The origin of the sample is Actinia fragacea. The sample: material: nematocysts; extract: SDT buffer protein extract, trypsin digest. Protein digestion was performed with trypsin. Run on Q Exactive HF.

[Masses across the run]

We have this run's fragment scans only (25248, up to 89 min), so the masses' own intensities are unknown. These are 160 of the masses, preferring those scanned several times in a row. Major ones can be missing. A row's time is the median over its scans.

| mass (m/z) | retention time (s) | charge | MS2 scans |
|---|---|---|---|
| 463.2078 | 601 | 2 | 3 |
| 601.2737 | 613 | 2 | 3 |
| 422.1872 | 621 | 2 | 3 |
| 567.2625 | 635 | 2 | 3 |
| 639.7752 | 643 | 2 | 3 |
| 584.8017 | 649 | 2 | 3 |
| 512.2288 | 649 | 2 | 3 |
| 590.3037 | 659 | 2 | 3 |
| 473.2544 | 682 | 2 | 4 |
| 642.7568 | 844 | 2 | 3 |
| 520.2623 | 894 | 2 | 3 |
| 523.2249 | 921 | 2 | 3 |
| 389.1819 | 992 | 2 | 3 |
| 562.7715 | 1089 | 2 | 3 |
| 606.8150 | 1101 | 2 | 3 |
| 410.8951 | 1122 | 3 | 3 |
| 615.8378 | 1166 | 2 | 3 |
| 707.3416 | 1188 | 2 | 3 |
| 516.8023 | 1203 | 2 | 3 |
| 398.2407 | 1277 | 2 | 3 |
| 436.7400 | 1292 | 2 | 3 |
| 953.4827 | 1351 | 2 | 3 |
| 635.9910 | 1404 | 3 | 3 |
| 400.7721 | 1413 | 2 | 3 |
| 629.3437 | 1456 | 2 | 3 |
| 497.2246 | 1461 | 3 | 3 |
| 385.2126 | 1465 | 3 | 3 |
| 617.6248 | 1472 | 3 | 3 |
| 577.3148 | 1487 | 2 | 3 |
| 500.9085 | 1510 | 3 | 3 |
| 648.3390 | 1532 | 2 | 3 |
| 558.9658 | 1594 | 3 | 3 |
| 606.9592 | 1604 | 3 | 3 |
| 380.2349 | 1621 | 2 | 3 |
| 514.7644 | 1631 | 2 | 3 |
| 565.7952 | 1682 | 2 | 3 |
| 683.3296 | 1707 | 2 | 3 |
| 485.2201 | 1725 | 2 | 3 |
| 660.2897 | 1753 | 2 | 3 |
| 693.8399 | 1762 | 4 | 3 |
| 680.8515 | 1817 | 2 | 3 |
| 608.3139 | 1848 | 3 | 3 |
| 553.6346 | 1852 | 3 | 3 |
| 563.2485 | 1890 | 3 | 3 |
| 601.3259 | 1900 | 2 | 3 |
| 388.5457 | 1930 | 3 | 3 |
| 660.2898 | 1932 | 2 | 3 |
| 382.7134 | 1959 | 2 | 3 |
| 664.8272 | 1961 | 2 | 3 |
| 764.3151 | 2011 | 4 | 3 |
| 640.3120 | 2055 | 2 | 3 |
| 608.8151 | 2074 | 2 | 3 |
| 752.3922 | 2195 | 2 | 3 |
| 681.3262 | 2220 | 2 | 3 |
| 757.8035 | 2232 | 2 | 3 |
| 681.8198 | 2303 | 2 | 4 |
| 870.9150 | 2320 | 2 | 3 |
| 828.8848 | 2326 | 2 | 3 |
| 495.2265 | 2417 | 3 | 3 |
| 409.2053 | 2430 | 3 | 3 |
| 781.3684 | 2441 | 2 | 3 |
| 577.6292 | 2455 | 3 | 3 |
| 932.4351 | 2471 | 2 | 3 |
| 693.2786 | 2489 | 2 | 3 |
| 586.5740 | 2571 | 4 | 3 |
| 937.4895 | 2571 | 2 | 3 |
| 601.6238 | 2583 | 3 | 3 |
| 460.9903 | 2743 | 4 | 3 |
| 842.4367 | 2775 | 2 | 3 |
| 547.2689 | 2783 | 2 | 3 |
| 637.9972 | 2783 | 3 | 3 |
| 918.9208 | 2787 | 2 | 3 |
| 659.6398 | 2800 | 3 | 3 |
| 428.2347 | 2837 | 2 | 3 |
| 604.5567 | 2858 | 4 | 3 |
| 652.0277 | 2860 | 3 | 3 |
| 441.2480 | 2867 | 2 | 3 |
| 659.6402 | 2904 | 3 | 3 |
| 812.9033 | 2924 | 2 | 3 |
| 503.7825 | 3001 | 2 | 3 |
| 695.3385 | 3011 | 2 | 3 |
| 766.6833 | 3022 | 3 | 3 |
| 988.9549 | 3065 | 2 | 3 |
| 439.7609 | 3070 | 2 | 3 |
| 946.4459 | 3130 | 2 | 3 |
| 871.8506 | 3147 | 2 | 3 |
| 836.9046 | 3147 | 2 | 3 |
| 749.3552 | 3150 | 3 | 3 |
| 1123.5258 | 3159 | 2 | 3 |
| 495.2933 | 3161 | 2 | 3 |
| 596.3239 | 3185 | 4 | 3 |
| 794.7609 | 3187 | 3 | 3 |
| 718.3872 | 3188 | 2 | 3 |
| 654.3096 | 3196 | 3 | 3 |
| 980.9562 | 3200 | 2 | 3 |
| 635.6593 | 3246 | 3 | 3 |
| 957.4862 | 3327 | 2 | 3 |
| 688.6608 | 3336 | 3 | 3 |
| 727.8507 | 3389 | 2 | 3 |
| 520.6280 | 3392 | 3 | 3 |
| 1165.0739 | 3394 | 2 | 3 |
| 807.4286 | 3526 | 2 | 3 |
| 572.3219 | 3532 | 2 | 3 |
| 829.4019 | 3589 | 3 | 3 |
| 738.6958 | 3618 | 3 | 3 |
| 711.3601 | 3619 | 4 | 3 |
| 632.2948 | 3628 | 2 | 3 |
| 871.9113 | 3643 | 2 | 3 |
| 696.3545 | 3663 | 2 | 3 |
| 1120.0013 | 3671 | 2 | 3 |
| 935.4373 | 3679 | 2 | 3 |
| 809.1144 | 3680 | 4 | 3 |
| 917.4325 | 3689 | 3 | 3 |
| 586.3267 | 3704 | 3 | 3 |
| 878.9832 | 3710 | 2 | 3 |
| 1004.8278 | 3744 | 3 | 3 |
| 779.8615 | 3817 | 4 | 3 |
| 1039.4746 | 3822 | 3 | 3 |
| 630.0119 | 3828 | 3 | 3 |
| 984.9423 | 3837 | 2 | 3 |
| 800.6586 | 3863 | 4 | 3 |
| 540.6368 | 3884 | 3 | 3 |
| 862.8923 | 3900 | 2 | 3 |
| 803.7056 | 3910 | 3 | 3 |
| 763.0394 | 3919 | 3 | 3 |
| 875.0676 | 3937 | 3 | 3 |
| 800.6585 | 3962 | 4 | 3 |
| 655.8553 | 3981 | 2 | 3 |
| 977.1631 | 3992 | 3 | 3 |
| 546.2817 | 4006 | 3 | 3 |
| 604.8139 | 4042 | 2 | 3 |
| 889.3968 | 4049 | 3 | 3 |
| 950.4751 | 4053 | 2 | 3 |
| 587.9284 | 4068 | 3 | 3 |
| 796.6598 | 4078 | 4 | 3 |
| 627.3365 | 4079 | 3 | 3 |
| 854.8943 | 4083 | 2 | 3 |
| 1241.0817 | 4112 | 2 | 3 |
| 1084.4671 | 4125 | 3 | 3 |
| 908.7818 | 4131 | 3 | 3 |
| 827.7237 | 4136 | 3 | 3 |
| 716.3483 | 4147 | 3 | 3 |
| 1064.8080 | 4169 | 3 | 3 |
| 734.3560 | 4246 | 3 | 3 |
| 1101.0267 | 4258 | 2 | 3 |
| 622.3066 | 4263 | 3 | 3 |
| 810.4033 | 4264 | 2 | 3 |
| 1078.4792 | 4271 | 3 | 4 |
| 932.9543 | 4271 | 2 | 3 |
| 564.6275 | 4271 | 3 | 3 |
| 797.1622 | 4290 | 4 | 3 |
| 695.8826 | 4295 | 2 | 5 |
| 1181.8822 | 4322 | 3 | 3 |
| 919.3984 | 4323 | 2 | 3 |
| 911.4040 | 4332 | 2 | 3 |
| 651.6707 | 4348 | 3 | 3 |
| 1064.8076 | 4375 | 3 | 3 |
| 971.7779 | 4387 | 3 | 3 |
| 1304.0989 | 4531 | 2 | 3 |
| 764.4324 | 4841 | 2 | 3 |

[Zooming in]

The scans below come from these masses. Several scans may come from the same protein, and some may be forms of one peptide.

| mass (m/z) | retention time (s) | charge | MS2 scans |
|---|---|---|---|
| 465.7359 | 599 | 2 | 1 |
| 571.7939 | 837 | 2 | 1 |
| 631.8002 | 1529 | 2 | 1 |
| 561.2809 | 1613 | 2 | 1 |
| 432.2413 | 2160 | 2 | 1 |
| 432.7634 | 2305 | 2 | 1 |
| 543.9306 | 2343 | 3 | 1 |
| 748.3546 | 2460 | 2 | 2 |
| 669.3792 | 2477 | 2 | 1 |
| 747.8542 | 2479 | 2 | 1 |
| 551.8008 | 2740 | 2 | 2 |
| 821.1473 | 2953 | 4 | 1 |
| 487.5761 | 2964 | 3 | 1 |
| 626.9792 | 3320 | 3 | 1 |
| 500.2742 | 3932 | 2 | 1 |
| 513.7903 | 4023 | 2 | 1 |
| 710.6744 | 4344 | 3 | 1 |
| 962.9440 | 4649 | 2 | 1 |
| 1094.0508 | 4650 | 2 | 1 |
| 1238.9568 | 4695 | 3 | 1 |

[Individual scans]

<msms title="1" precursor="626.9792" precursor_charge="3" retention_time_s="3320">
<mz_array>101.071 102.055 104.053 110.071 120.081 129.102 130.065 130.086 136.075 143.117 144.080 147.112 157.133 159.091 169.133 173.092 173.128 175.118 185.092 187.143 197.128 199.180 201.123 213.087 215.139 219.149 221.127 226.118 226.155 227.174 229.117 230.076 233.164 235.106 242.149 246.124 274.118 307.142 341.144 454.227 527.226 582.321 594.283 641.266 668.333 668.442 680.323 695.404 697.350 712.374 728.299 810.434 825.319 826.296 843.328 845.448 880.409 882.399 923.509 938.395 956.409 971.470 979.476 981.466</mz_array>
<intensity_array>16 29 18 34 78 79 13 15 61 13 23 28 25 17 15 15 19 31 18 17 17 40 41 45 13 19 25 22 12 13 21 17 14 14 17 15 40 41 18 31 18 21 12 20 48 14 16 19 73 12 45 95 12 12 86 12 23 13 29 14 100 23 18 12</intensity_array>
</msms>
Peak labels: E immonium (102.055), y1-H2O (129.102), y1-NH3 (130.086), Y immonium (136.075), y1 (147.112), LL-CO internal (199.180), a2 (201.123), KP internal (226.155), LL internal (227.174), b2 (229.117), y2 (307.142), PEN internal (341.144), PENL internal (454.227), y4 (527.226), y5 (641.266), b6-NH3 (680.323), b6 (697.350), y6 (728.299), b7 (810.434), y7-H2O (825.319), y7-NH3 (826.296), y7 (843.328), b8 (923.509), y8-H2O (938.395), y8 (956.409)
Putative IDs:
#1 DLKPENLLLDSNGYC[+57.0215]K [almost certain]
From: cGMP-dependent protein kinase (LOC116289897, A0A6P8H8D0, Actinia tenebrosa)

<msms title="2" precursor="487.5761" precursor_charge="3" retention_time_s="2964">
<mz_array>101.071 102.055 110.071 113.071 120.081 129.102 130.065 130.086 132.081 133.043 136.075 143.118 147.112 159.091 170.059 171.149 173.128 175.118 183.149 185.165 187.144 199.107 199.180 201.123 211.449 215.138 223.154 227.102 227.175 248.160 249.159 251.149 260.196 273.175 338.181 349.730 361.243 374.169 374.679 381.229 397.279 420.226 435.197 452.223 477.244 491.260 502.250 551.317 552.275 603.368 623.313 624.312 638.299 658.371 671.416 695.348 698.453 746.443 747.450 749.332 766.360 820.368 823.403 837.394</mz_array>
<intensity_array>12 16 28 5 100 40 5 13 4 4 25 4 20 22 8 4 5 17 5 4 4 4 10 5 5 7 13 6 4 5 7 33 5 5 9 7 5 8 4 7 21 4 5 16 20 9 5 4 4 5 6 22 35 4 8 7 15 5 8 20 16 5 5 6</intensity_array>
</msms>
Peak labels: E immonium (102.055), H immonium (110.071), F immonium (120.081), y1-H2O (129.102), y1-NH3 (130.086), C(cam) immonium (133.043), y1 (147.112), a2 (173.128), b2 (201.123), y2 (260.196), b3 (338.181), y3 (420.226), y4 (491.260), b5 (552.275), b6 (623.313)
Putative IDs:
#1 SLHVDAAEFAC[+57.0215]LK [almost certain]
From: COUP transcription factor 2-like isoform X1 (LOC116301545, A0A6P8II54, Actinia tenebrosa)

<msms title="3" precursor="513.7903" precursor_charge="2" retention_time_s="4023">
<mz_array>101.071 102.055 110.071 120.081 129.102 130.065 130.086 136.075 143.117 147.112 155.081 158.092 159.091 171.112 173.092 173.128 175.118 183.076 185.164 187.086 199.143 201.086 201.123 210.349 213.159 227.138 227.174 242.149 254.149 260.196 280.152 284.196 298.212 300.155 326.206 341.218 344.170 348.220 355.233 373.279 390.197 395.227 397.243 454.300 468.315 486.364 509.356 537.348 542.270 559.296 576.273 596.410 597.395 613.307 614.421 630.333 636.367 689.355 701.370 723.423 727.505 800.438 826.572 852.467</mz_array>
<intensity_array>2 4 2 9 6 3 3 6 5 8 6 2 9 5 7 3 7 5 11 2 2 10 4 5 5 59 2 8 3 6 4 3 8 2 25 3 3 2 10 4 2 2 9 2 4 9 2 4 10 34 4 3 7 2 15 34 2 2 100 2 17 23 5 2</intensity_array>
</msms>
Peak labels: VA-CO internal (143.117), y1-NH3 (158.092), W immonium (159.091), VA internal (171.112), y1 (175.118), LV-CO internal (185.164), a2 (199.143), LV internal (213.159), b2 (227.138), VAA internal (242.149), y4++ (280.152), LVA internal (284.196), a3 (298.212), b3 (326.206), y2-NH3 (344.170), LVAA internal (355.233), b4 (397.243), y4-NH3 (542.270), y4 (559.296), y5-NH3 (613.307), y5 (630.333), y6 (701.370), y7 (800.438), b8 (852.467)
Putative IDs:
#1 [+42.0106]-ALVAAPTWR [almost certain]
From: COUP transcription factor 2-like isoform X1 (LOC116301545, A0A6P8II54, Actinia tenebrosa)
Another precursor seems to contribute: EAVIQLLLK/2 at m/z 513.83, with y1 (147.112), b2 (201.086), y2 (260.196), b3 (300.155), y3 (373.279), y4 (486.364), y5 (614.421), y6 (727.505), y7 (826.572)

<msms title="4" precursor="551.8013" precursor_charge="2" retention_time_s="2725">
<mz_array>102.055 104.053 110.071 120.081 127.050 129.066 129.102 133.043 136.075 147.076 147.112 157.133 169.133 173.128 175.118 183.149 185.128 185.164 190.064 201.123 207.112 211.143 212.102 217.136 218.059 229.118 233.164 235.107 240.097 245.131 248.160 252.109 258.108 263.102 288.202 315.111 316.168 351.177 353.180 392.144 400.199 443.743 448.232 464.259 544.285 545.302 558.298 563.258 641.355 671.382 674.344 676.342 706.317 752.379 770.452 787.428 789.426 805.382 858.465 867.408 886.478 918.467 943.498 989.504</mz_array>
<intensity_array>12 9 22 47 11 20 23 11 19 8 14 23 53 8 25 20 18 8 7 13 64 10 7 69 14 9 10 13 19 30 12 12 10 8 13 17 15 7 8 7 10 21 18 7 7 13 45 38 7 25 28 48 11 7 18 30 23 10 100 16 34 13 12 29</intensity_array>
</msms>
Peak labels: E immonium (102.055), M immonium (104.053), y1 (175.118), a2 (217.136), b2 (245.131), y2 (288.202), b3 (316.168), y4 (545.302), b5 (558.298), y5 (674.344), y6 (787.428), y7 (858.465), y8 (989.504)
Putative IDs:
#1 IMALEQELR [almost certain]
From: cGMP-dependent protein kinase (LOC116289897, A0A6P8H8D0, Actinia tenebrosa)
Another precursor seems to contribute: C[+57.0215]GPLIDLC[+57.0215]R/2 at m/z 552.27, with b2 (218.059), b3 (315.111), y3 (448.232), y4 (563.258), y5 (676.342), y6 (789.426), y7 (886.478), y8 (943.498)

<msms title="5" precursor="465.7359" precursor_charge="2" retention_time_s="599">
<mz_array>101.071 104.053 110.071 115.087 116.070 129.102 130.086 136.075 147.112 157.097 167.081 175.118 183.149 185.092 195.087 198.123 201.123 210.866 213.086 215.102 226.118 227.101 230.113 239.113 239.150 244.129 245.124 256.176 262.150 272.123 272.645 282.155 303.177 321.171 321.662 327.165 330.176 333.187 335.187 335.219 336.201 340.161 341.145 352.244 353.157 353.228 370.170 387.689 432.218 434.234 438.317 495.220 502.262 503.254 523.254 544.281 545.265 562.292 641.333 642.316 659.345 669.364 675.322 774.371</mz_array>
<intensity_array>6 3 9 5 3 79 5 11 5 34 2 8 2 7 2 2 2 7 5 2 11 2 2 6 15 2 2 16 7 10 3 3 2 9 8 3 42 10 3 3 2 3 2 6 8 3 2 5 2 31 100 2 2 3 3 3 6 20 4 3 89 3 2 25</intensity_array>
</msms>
Peak labels: Q immonium (101.071), a2 (129.102), b2 (157.097), y1 (175.118), DP-CO internal (185.092), PQ-CO internal (198.123), DP internal (213.086), VD internal (215.102), PQ internal (226.118), QT internal (230.113), a3 (244.129), y2-NH3 (245.124), y2 (262.150), b3 (272.123), y5-H2O++ (272.645), y6-H2O++ (321.171), y6-NH3++ (321.662), PQT internal (327.165), y6++ (330.176), y3 (333.187), DPQ internal (341.145), y7++ (387.689), y4 (434.234), y5-H2O (544.281), y5-NH3 (545.265), y5 (562.292), y6-H2O (641.333), y6-NH3 (642.316), y6 (659.345), y7 (774.371)
Putative IDs:
#1 GVDPQTASR [almost certain]
From: cGMP-dependent protein kinase (LOC116289897, A0A6P8H8D0, Actinia tenebrosa)

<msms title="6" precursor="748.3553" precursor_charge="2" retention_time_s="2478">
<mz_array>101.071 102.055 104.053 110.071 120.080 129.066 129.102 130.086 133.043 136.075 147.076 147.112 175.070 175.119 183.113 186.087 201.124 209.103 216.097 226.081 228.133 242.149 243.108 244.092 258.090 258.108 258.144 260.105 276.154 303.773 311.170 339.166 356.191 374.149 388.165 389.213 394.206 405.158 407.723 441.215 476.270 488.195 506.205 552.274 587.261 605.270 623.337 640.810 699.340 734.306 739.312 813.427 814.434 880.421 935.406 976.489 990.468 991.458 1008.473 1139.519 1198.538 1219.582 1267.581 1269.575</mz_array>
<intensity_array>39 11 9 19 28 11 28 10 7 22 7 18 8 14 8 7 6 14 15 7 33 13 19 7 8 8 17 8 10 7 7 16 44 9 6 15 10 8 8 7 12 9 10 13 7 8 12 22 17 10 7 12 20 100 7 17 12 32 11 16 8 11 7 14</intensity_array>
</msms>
Peak labels: Q immonium (101.071), E immonium (102.055), M immonium (104.053), F immonium (120.080), y1-H2O (129.102), y1-NH3 (130.086), C(cam) immonium (133.043), y1 (147.112), TV-H2O internal (183.113), TV internal (201.124), b2 (228.133), NQ internal (243.108), PC[+57.0215] internal (258.090), y2-H2O (258.144), QM internal (260.105), y2 (276.154), b3-NH3 (339.166), b3 (356.191), NQM internal (374.149), QMQ internal (388.165), PC[+57.0215]F internal (405.158), y4 (476.270), PC[+57.0215]FT internal (506.205), PC[+57.0215]FTV internal (605.270), y5 (623.337), y7 (880.421), y8-H2O (990.468), y8-NH3 (991.458), y8 (1008.473), y9 (1139.519), y10 (1267.581)
Putative IDs:
#1 LNQMQPC[+57.0215]FTVEK picked at isotope +1 [almost certain]
From: Uncharacterized protein LOC116299476 (LOC116299476, A0A6P8I5Y0, Actinia tenebrosa)

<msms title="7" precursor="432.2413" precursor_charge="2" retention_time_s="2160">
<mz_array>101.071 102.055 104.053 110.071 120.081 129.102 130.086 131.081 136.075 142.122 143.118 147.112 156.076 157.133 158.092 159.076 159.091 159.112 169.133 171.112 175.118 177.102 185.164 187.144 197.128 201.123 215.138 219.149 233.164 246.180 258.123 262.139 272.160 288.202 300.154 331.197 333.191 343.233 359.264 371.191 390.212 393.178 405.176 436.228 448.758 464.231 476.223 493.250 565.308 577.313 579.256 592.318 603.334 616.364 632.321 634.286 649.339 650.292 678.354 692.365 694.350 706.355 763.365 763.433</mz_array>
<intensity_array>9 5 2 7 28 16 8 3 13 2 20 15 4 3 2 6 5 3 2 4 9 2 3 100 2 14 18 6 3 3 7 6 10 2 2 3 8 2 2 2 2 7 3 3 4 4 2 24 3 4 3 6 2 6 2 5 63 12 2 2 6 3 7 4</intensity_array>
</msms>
Peak labels: F immonium (120.081), LG-CO internal (143.118), y1-NH3 (158.092), LG internal (171.112), y1 (175.118), a2 (187.144), b2-H2O (197.128), b2 (215.138), b3 (272.160), y4 (436.228), y5-NH3 (476.223), y5 (493.250), y6 (592.318), y7 (649.339)
Putative IDs:
#1 TLGVGGFGR [almost certain]
From: cGMP-dependent protein kinase (LOC116289897, A0A6P8H8D0, Actinia tenebrosa)

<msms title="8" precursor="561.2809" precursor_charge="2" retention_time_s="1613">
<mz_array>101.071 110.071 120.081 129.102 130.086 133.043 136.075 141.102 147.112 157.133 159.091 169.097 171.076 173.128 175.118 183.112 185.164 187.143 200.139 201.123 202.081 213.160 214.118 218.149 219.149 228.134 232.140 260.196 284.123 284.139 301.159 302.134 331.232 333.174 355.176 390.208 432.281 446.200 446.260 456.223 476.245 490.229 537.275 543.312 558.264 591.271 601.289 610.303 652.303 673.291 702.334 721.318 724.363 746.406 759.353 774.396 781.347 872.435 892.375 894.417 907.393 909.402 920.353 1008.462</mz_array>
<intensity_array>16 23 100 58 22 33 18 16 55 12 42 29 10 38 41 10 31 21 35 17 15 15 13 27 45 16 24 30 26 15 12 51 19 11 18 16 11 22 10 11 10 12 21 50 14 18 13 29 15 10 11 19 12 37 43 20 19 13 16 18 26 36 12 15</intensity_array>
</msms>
Peak labels: Q immonium (101.071), F immonium (120.081), y1 (175.118), a2 (185.164), b2 (213.160), y2 (232.140), y4 (390.208), y8-H2O++ (446.200), y5 (537.275), y6 (652.303), y7 (781.347), y8-NH3 (892.375), y8 (909.402), y9 (1008.462)
Putative IDs:
#1 IVQEDFSAGR [almost certain]
From: Vacuolar protein sorting-associated protein 27-like (LOC116298209, A0A6P8IAZ0, Actinia tenebrosa)

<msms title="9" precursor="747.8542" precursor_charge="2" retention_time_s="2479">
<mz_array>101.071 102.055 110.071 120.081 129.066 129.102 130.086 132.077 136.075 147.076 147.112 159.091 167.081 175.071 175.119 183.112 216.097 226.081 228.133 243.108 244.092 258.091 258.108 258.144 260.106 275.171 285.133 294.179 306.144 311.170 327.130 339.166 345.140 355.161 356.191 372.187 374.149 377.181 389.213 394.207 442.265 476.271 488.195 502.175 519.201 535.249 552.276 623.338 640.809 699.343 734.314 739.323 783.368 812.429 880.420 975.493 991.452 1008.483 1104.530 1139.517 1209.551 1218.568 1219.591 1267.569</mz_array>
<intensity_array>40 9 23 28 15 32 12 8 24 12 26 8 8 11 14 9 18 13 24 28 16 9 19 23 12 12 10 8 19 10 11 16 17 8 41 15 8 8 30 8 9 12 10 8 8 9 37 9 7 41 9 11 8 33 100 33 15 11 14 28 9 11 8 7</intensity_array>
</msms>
Peak labels: Q immonium (101.071), E immonium (102.055), F immonium (120.081), y1-H2O (129.102), y1-NH3 (130.086), y1 (147.112), b2 (228.133), y2-H2O (258.144), b3-NH3 (339.166), b3 (356.191), NQM internal (374.149), y4 (476.271), y5 (623.338), PC[+57.0215]FTVE internal (734.314), y6 (783.368), y7 (880.420), y8-NH3 (991.452), y8 (1008.483), y9 (1139.517), y10 (1267.569)
Putative IDs:
#1 LNQMQPC[+57.0215]FTVEK [almost certain]
From: Uncharacterized protein LOC116299476 (LOC116299476, A0A6P8I5Y0, Actinia tenebrosa)

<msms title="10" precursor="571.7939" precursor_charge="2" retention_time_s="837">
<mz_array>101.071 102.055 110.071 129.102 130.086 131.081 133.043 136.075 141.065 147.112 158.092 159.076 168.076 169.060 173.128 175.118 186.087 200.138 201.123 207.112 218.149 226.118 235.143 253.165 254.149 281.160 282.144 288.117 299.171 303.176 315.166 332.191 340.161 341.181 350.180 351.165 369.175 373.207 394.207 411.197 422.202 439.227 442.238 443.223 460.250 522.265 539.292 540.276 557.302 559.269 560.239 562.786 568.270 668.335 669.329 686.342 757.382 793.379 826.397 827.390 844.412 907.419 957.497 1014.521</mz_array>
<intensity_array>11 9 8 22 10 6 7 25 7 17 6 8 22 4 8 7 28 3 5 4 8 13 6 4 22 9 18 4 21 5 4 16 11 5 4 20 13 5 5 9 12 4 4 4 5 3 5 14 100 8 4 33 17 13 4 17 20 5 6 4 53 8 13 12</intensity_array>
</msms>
Peak labels: a1 (101.071), E immonium (102.055), y1-H2O (129.102), y1-NH3 (130.086), SA-CO internal (131.081), SA-H2O internal (141.065), y1 (147.112), a2 (158.092), SA internal (159.076), b2-H2O (168.076), b2-NH3 (169.060), b2 (186.087), y2-H2O (200.138), y2-NH3 (201.123), y2 (218.149), PQ internal (226.118), b3-H2O (281.160), b3-NH3 (282.144), SAE internal (288.117), b3 (299.171), y3-NH3 (315.166), y3 (332.191), PQN internal (340.161), b4-NH3 (369.175), PQNA internal (411.197), b5-H2O (439.227), y4-H2O (442.238), y4-NH3 (443.223), y4 (460.250), y5-NH3 (540.276), y5 (557.302), parent-H2O++ (562.786), b6-H2O (568.270), y6-H2O (668.335), y6 (686.342), y7 (757.382), b8-H2O (793.379), y8-H2O (826.397), y8-NH3 (827.390), y8 (844.412), b9-H2O (907.419), y9 (957.497), y10 (1014.521)
Putative IDs:
#1 QGISAEPQNAK [almost certain]
From: cGMP-dependent protein kinase (LOC116289897, A0A6P8H8D0, Actinia tenebrosa)

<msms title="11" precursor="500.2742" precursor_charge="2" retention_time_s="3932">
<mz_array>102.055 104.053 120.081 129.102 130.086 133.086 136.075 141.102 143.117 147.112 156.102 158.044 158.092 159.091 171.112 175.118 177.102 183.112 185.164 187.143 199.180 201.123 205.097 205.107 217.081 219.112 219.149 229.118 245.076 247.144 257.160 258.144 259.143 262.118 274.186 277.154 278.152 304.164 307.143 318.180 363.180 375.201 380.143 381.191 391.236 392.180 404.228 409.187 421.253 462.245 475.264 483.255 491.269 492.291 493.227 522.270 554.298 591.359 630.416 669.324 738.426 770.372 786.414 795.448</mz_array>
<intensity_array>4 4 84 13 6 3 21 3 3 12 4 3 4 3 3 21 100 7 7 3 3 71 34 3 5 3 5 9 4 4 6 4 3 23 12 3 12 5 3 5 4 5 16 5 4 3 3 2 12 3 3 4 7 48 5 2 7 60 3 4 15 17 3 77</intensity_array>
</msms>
Peak labels: F immonium (120.081), VA-CO internal (143.117), y1-NH3 (158.092), VA internal (171.112), y1 (175.118), a2 (177.102), b2 (205.097), AF internal (219.112), FV-CO internal (219.149), FV internal (247.144), y2-NH3 (257.160), b3 (262.118), y2 (274.186), GFV internal (304.164), FVA internal (318.180), GFVA internal (375.201), a4 (381.191), y3-NH3 (404.228), b4 (409.187), y3 (421.253), y4-NH3 (475.264), parent-H2O++ (491.269), y4 (492.291), y5 (591.359), y6 (738.426), y7 (795.448)
Putative IDs:
#1 GFGFVAFVR [almost certain]
From: Nucleolysin TIAR-like isoform X1 (LOC116293763, A0A6P8HL16, Actinia tenebrosa)

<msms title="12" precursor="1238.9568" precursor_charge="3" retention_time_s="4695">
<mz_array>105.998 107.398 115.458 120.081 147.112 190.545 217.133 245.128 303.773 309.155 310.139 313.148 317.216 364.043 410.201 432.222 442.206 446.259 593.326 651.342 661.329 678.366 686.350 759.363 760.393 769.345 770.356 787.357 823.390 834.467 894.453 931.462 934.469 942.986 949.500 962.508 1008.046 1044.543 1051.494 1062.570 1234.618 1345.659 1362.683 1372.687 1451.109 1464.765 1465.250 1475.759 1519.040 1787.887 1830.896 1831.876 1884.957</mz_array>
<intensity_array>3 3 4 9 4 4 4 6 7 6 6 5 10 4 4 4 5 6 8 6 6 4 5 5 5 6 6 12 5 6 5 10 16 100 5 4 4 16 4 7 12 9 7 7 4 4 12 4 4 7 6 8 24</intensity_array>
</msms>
Peak labels: F immonium (120.081), y1 (147.112), PF-CO internal (217.133), PF internal (245.128), PPN internal (309.155), b4 (313.148), y3 (317.216), PPNT internal (410.201), b5-H2O (442.206), y4 (446.259), y5 (593.326), PPNTIQ internal (651.342), PPFTAF internal (661.329), a8 (759.363), b8-H2O (769.345), b8 (787.357), y7 (834.467), y16++ (894.453), y17-NH3++ (934.469), y17++ (942.986), y8 (949.500), y9 (1062.570), y11 (1234.618), y12-NH3 (1345.659), y12 (1362.683), y27++ (1464.765), y13 (1475.759), y16 (1787.887), b18 (1830.896), y17 (1884.957)
Putative IDs:
#1 GSAPFPTEPPFTAFVGNLPPNTIQGDLDQIFEGLK [highly likely]
From: Eukaryotic translation initiation factor 4H (LOC116308082, A0A6P8J947, Actinia tenebrosa)

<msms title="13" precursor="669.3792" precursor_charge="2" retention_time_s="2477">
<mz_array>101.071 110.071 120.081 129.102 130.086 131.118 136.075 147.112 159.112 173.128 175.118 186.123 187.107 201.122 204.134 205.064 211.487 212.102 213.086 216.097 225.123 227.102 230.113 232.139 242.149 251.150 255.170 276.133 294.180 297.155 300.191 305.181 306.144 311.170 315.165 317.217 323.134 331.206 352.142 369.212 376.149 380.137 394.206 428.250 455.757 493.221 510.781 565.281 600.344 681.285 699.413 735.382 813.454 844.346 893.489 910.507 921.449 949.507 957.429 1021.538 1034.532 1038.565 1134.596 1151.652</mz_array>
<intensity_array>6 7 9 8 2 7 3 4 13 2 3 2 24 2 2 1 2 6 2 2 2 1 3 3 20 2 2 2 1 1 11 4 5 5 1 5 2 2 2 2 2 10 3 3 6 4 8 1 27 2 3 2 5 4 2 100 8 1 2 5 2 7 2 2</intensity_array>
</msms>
Peak labels: Q immonium (101.071), a2 (159.112), y1 (175.118), b2 (187.107), PN internal (212.102), y2 (232.139), LQ internal (242.149), b3 (300.191), PNV internal (311.170), y3 (331.206), VPTA internal (369.212), b4 (428.250), y9++ (455.757), y10-H2O++ (510.781), y6 (600.344), y7 (699.413), y8 (813.454), y9-NH3 (893.489), y9 (910.507), y10-NH3 (1021.538), y10 (1038.565), y11 (1151.652)
Putative IDs:
#1 SVLQPNVPTAVGR [almost certain]
From: cGMP-dependent protein kinase (LOC116289897, A0A6P8H8D0, Actinia tenebrosa)

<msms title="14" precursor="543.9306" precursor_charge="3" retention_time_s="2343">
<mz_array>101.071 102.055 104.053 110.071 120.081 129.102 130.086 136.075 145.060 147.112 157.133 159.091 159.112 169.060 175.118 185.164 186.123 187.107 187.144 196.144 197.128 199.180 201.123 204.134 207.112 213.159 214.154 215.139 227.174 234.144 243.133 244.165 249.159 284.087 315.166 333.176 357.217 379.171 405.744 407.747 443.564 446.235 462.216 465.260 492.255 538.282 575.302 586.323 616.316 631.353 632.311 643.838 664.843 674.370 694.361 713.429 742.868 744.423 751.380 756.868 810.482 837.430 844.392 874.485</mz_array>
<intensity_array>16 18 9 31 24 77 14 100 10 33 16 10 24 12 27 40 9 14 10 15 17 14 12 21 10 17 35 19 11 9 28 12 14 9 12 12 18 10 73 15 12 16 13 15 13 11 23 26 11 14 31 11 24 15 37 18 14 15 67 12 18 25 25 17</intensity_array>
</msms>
Peak labels: a1 (102.055), H immonium (110.071), y1-H2O (129.102), y1-NH3 (130.086), Y immonium (136.075), y1 (147.112), b2-H2O (169.060), y2-H2O (186.123), y2-NH3 (187.107), y2 (204.134), b3-H2O (284.087), y3-H2O (315.166), y3 (333.176), PGSH internal (379.171), y12+++ (443.564), y4 (462.216), PGSHL internal (492.255), y5 (575.302), y11++ (616.316), y12++ (664.843), y6 (674.370), y7 (837.430)
Putative IDs:
#1 EGDPGSHLYVLEEGK [almost certain]
From: cGMP-dependent protein kinase (LOC116289897, A0A6P8H8D0, Actinia tenebrosa)

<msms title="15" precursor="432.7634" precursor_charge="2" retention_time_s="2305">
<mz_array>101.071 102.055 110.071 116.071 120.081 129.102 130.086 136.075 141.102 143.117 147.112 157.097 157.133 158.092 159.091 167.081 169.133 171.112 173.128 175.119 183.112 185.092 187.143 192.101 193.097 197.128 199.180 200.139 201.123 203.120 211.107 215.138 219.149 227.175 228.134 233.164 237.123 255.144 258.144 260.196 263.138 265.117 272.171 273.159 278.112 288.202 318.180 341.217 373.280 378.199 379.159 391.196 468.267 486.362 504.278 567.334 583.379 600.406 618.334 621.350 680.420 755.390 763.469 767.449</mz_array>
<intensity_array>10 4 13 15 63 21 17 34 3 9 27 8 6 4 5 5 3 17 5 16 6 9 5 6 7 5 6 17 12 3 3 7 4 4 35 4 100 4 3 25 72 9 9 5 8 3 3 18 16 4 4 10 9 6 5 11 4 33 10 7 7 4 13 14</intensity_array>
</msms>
Peak labels: y1-H2O (129.102), y1-NH3 (130.086), Y immonium (136.075), y1 (147.112), a2 (237.123), y2 (260.196), b2 (265.117), NII internal (341.217), y3 (373.280), b3 (379.159), YNI internal (391.196), y4 (486.362), YNII internal (504.278), y5-NH3 (583.379), y5 (600.406), y6 (763.469)
Putative IDs:
#1 TYNIILK [almost certain]
From: cGMP-dependent protein kinase (LOC116289897, A0A6P8H8D0, Actinia tenebrosa)

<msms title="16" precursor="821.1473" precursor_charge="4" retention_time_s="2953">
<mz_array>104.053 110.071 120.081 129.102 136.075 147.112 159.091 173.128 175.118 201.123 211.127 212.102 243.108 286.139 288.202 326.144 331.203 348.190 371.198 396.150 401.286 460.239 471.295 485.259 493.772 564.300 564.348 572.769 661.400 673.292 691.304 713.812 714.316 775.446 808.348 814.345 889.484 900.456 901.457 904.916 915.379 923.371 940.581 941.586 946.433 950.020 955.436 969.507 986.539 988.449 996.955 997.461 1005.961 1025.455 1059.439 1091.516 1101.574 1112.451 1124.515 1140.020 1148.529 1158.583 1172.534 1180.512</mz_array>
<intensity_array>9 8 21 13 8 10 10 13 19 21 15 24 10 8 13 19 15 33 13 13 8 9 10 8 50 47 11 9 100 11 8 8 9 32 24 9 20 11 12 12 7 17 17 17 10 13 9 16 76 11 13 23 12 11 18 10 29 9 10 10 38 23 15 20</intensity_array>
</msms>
Peak labels: H immonium (110.071), F immonium (120.081), Y immonium (136.075), y1 (175.118), PN internal (212.102), NQ internal (243.108), LGD internal (286.139), y2 (288.202), PNN internal (326.144), y5++ (331.203), y3 (401.286), y8-NH3++ (485.259), y8++ (493.772), y4 (564.348), y5 (661.400), y6 (775.446), b7 (814.345), y7 (889.484), b17++ (904.916), b18-H2O++ (946.433), b18++ (955.436), y8-NH3 (969.507), y8 (986.539), b19-H2O++ (996.955), b19-H2O++ iso1 (997.461), b19++ (1005.961), b10 (1059.439), y9 (1101.574), b22-NH3++ (1140.020), b22++ (1148.529), y10 (1158.583), b11 (1172.534)
Putative IDs:
#1 FNTHNEATSGIVGTHNQTTLGDPNNPYLLR [highly likely]
From: Nucleolysin TIAR-like isoform X1 (LOC116293763, A0A6P8HL16, Actinia tenebrosa)

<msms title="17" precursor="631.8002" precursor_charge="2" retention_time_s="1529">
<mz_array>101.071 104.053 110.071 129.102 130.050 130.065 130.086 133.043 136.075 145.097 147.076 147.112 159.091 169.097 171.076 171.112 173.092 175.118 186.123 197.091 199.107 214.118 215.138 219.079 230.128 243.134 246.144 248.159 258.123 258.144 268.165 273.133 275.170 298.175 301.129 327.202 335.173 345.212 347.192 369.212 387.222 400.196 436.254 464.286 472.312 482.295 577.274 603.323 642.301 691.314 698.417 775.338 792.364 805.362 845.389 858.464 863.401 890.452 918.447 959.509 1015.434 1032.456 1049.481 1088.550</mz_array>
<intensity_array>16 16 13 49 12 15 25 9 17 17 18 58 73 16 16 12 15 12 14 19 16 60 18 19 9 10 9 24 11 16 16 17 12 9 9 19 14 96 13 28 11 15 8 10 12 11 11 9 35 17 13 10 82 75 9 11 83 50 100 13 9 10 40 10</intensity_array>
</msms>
Peak labels: Q immonium (101.071), M immonium (104.053), y1-H2O (129.102), y1-NH3 (130.086), y1 (147.112), W immonium (159.091), a2 (186.123), b2-NH3 (197.091), b2 (214.118), y3 (335.173), b3 (400.196), y5 (577.274), y6 (691.314), y7-NH3 (775.338), y7 (792.364), y8-H2O (845.389), y8 (863.401), y9-NH3 (1032.456), y9 (1049.481)
Putative IDs:
#1 VNWATNNQGMK [almost certain]
From: Nucleolysin TIAR-like isoform X1 (LOC116293763, A0A6P8HL16, Actinia tenebrosa)

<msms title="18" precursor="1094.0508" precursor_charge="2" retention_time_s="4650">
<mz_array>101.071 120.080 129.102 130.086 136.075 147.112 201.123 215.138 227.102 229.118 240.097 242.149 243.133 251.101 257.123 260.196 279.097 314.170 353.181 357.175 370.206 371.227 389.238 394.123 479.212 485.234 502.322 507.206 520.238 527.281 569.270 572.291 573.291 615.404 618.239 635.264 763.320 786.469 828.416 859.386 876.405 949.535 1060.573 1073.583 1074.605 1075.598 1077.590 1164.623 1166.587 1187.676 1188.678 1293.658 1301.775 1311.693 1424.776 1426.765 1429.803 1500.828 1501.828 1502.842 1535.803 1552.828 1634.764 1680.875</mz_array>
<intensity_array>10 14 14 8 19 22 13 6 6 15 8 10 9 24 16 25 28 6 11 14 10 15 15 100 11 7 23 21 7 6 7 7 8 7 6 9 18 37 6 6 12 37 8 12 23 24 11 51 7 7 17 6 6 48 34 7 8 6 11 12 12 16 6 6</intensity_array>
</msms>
Peak labels: none made
Putative IDs: no confident match

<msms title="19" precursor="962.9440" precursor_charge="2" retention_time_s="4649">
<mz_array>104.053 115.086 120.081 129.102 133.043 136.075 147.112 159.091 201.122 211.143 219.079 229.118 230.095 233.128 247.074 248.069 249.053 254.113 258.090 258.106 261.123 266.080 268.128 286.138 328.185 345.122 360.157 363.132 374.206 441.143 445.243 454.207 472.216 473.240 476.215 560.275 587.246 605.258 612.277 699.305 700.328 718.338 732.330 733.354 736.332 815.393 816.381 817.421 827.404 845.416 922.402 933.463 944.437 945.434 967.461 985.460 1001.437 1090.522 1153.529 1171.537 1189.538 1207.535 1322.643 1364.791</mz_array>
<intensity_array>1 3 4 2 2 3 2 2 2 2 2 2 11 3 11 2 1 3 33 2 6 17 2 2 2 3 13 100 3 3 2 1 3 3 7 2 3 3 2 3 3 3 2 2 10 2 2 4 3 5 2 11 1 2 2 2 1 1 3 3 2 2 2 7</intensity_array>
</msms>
Peak labels: M immonium (104.053), C(cam) immonium (133.043), Y immonium (136.075), W immonium (159.091), LS internal (201.122), LP internal (211.143), a2 (219.079), PC[+57.0215]-CO internal (230.095), PY-CO internal (233.128), b2 (247.074), y2-H2O (248.069), PC[+57.0215] internal (258.090), PY internal (261.123), y2 (266.080), PTS-H2O internal (268.128), PTS internal (286.138), y3-H2O (345.122), b3 (360.157), y3 (363.132), PYL internal (374.206), a4 (445.243), PTSW internal (472.216), b4 (473.240), y4 (476.215), b5 (560.275), b7-H2O (700.328), b7 (718.338), PTSWPY internal (732.330), y6 (736.332), b8 (815.393), y7 (922.402), b10-H2O (985.460), b11-H2O (1171.537), b11 (1189.538), y10 (1207.535)
Putative IDs:
#1 DMLLSGTPTSWPYLPC[+57.0215]S [almost certain]
From: COUP transcription factor 2-like isoform X1 (LOC116301545, A0A6P8II54, Actinia tenebrosa)

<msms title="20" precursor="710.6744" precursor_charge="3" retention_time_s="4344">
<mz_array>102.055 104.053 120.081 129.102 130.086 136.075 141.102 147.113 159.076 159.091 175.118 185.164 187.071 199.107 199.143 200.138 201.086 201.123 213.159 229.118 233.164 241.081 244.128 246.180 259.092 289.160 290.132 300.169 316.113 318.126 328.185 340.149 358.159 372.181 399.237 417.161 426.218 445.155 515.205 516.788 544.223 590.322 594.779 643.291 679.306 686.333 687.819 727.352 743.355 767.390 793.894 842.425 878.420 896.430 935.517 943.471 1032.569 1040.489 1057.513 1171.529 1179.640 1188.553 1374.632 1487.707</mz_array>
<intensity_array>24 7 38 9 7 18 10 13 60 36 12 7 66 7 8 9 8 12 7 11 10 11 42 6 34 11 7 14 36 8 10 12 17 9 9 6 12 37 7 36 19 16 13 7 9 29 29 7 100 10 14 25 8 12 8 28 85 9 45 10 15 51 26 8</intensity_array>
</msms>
Peak labels: E immonium (102.055), M immonium (104.053), Y immonium (136.075), a2 (159.076), W immonium (159.091), y1 (175.118), VL-CO internal (185.164), b2 (187.071), VV internal (199.143), AE internal (201.086), TV internal (201.123), VL internal (213.159), EV internal (229.118), EE-H2O internal (241.081), EE internal (259.092), y2 (289.160), WM-CO internal (290.132), LW internal (300.169), b3 (316.113), WM internal (318.126), EVV internal (328.185), EEV-H2O internal (340.149), EEV internal (358.159), y6++ (372.181), VLW internal (399.237), a4 (417.161), y3 (426.218), b4 (445.155), b5 (544.223), y10++ (594.779), b6 (643.291), y11-NH3++ (679.306), y5 (686.333), y11++ (687.819), y6 (743.355), y13++ (793.894), y7 (842.425), y8 (943.471), y9-NH3 (1040.489), y9 (1057.513), y10-NH3 (1171.529), y10 (1188.553), y11 (1374.632), y12 (1487.707)
Putative IDs:
#1 DAEEVVLWMNTVGPYHNR [almost certain]
From: Transmembrane 9 superfamily member (LOC116290638, A0A6P8HLT7, Actinia tenebrosa)

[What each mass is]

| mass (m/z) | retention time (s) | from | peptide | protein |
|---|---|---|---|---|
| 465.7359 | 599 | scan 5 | GVDPQTASR | cGMP-dependent protein kinase (A0A6P8H8D0) |
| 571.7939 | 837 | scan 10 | QGISAEPQNAK | cGMP-dependent protein kinase (A0A6P8H8D0) |
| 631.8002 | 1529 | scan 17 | VNWATNNQGMK | Nucleolysin TIAR-like isoform X1 (A0A6P8HL16) |
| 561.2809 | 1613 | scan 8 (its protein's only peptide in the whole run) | IVQEDFSAGR | Vacuolar protein sorting-associated protein 27-like (A0A6P8IAZ0) (rests on one peptide) |
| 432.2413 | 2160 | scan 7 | TLGVGGFGR | cGMP-dependent protein kinase (A0A6P8H8D0) |
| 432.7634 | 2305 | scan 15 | TYNIILK | cGMP-dependent protein kinase (A0A6P8H8D0) |
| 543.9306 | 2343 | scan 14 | EGDPGSHLYVLEEGK | cGMP-dependent protein kinase (A0A6P8H8D0) |
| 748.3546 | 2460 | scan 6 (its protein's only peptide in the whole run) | LNQMQPC[+57.0215]FTVEK picked at isotope +1 | Uncharacterized protein LOC116299476 (A0A6P8I5Y0) (rests on one peptide) |
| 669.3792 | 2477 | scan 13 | SVLQPNVPTAVGR | cGMP-dependent protein kinase (A0A6P8H8D0) |
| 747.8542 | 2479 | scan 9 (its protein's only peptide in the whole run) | LNQMQPC[+57.0215]FTVEK | Uncharacterized protein LOC116299476 (A0A6P8I5Y0) (rests on one peptide) |
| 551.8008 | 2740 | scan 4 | IMALEQELR | cGMP-dependent protein kinase (A0A6P8H8D0) |
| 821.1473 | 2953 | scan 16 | FNTHNEATSGIVGTHNQTTLGDPNNPYLLR | Nucleolysin TIAR-like isoform X1 (A0A6P8HL16) |
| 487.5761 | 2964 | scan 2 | SLHVDAAEFAC[+57.0215]LK | COUP transcription factor 2-like isoform X1 (A0A6P8II54) |
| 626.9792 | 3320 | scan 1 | DLKPENLLLDSNGYC[+57.0215]K | cGMP-dependent protein kinase (A0A6P8H8D0) |
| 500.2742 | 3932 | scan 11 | GFGFVAFVR | Nucleolysin TIAR-like isoform X1 (A0A6P8HL16) |
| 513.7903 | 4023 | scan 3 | [+42.0106]-ALVAAPTWR | COUP transcription factor 2-like isoform X1 (A0A6P8II54) |
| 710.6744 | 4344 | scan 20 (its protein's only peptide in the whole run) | DAEEVVLWMNTVGPYHNR | Transmembrane 9 superfamily member (A0A6P8HLT7) (rests on one peptide) |
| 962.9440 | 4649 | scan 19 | DMLLSGTPTSWPYLPC[+57.0215]S | COUP transcription factor 2-like isoform X1 (A0A6P8II54) |
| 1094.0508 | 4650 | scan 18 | unassigned | - |
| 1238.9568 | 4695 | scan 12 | GSAPFPTEPPFTAFVGNLPPNTIQGDLDQIFEGLK | Eukaryotic translation initiation factor 4H (A0A6P8J947) |

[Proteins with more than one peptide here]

- Scans 1, 4, 5, 7, 10, 13, 14 and 15: 8 peptides of cGMP-dependent protein kinase (LOC116289897, A0A6P8H8D0, Actinia tenebrosa). These scans cover residues 59-67, 85-97, 103-113, 174-188, 384-392, 413-421, 531-546 and 613-619 of its 717 residues.
- Scans 2, 3 and 19: 3 peptides of COUP transcription factor 2-like isoform X1 (LOC116301545, A0A6P8II54, Actinia tenebrosa). These scans cover residues 22-30, 279-291 and 373-389 of its 389 residues.
- Scans 11, 16 and 17: 3 peptides of Nucleolysin TIAR-like isoform X1 (LOC116293763, A0A6P8HL16, Actinia tenebrosa). These scans cover residues 81-91, 142-150 and 244-273 of its 408 residues.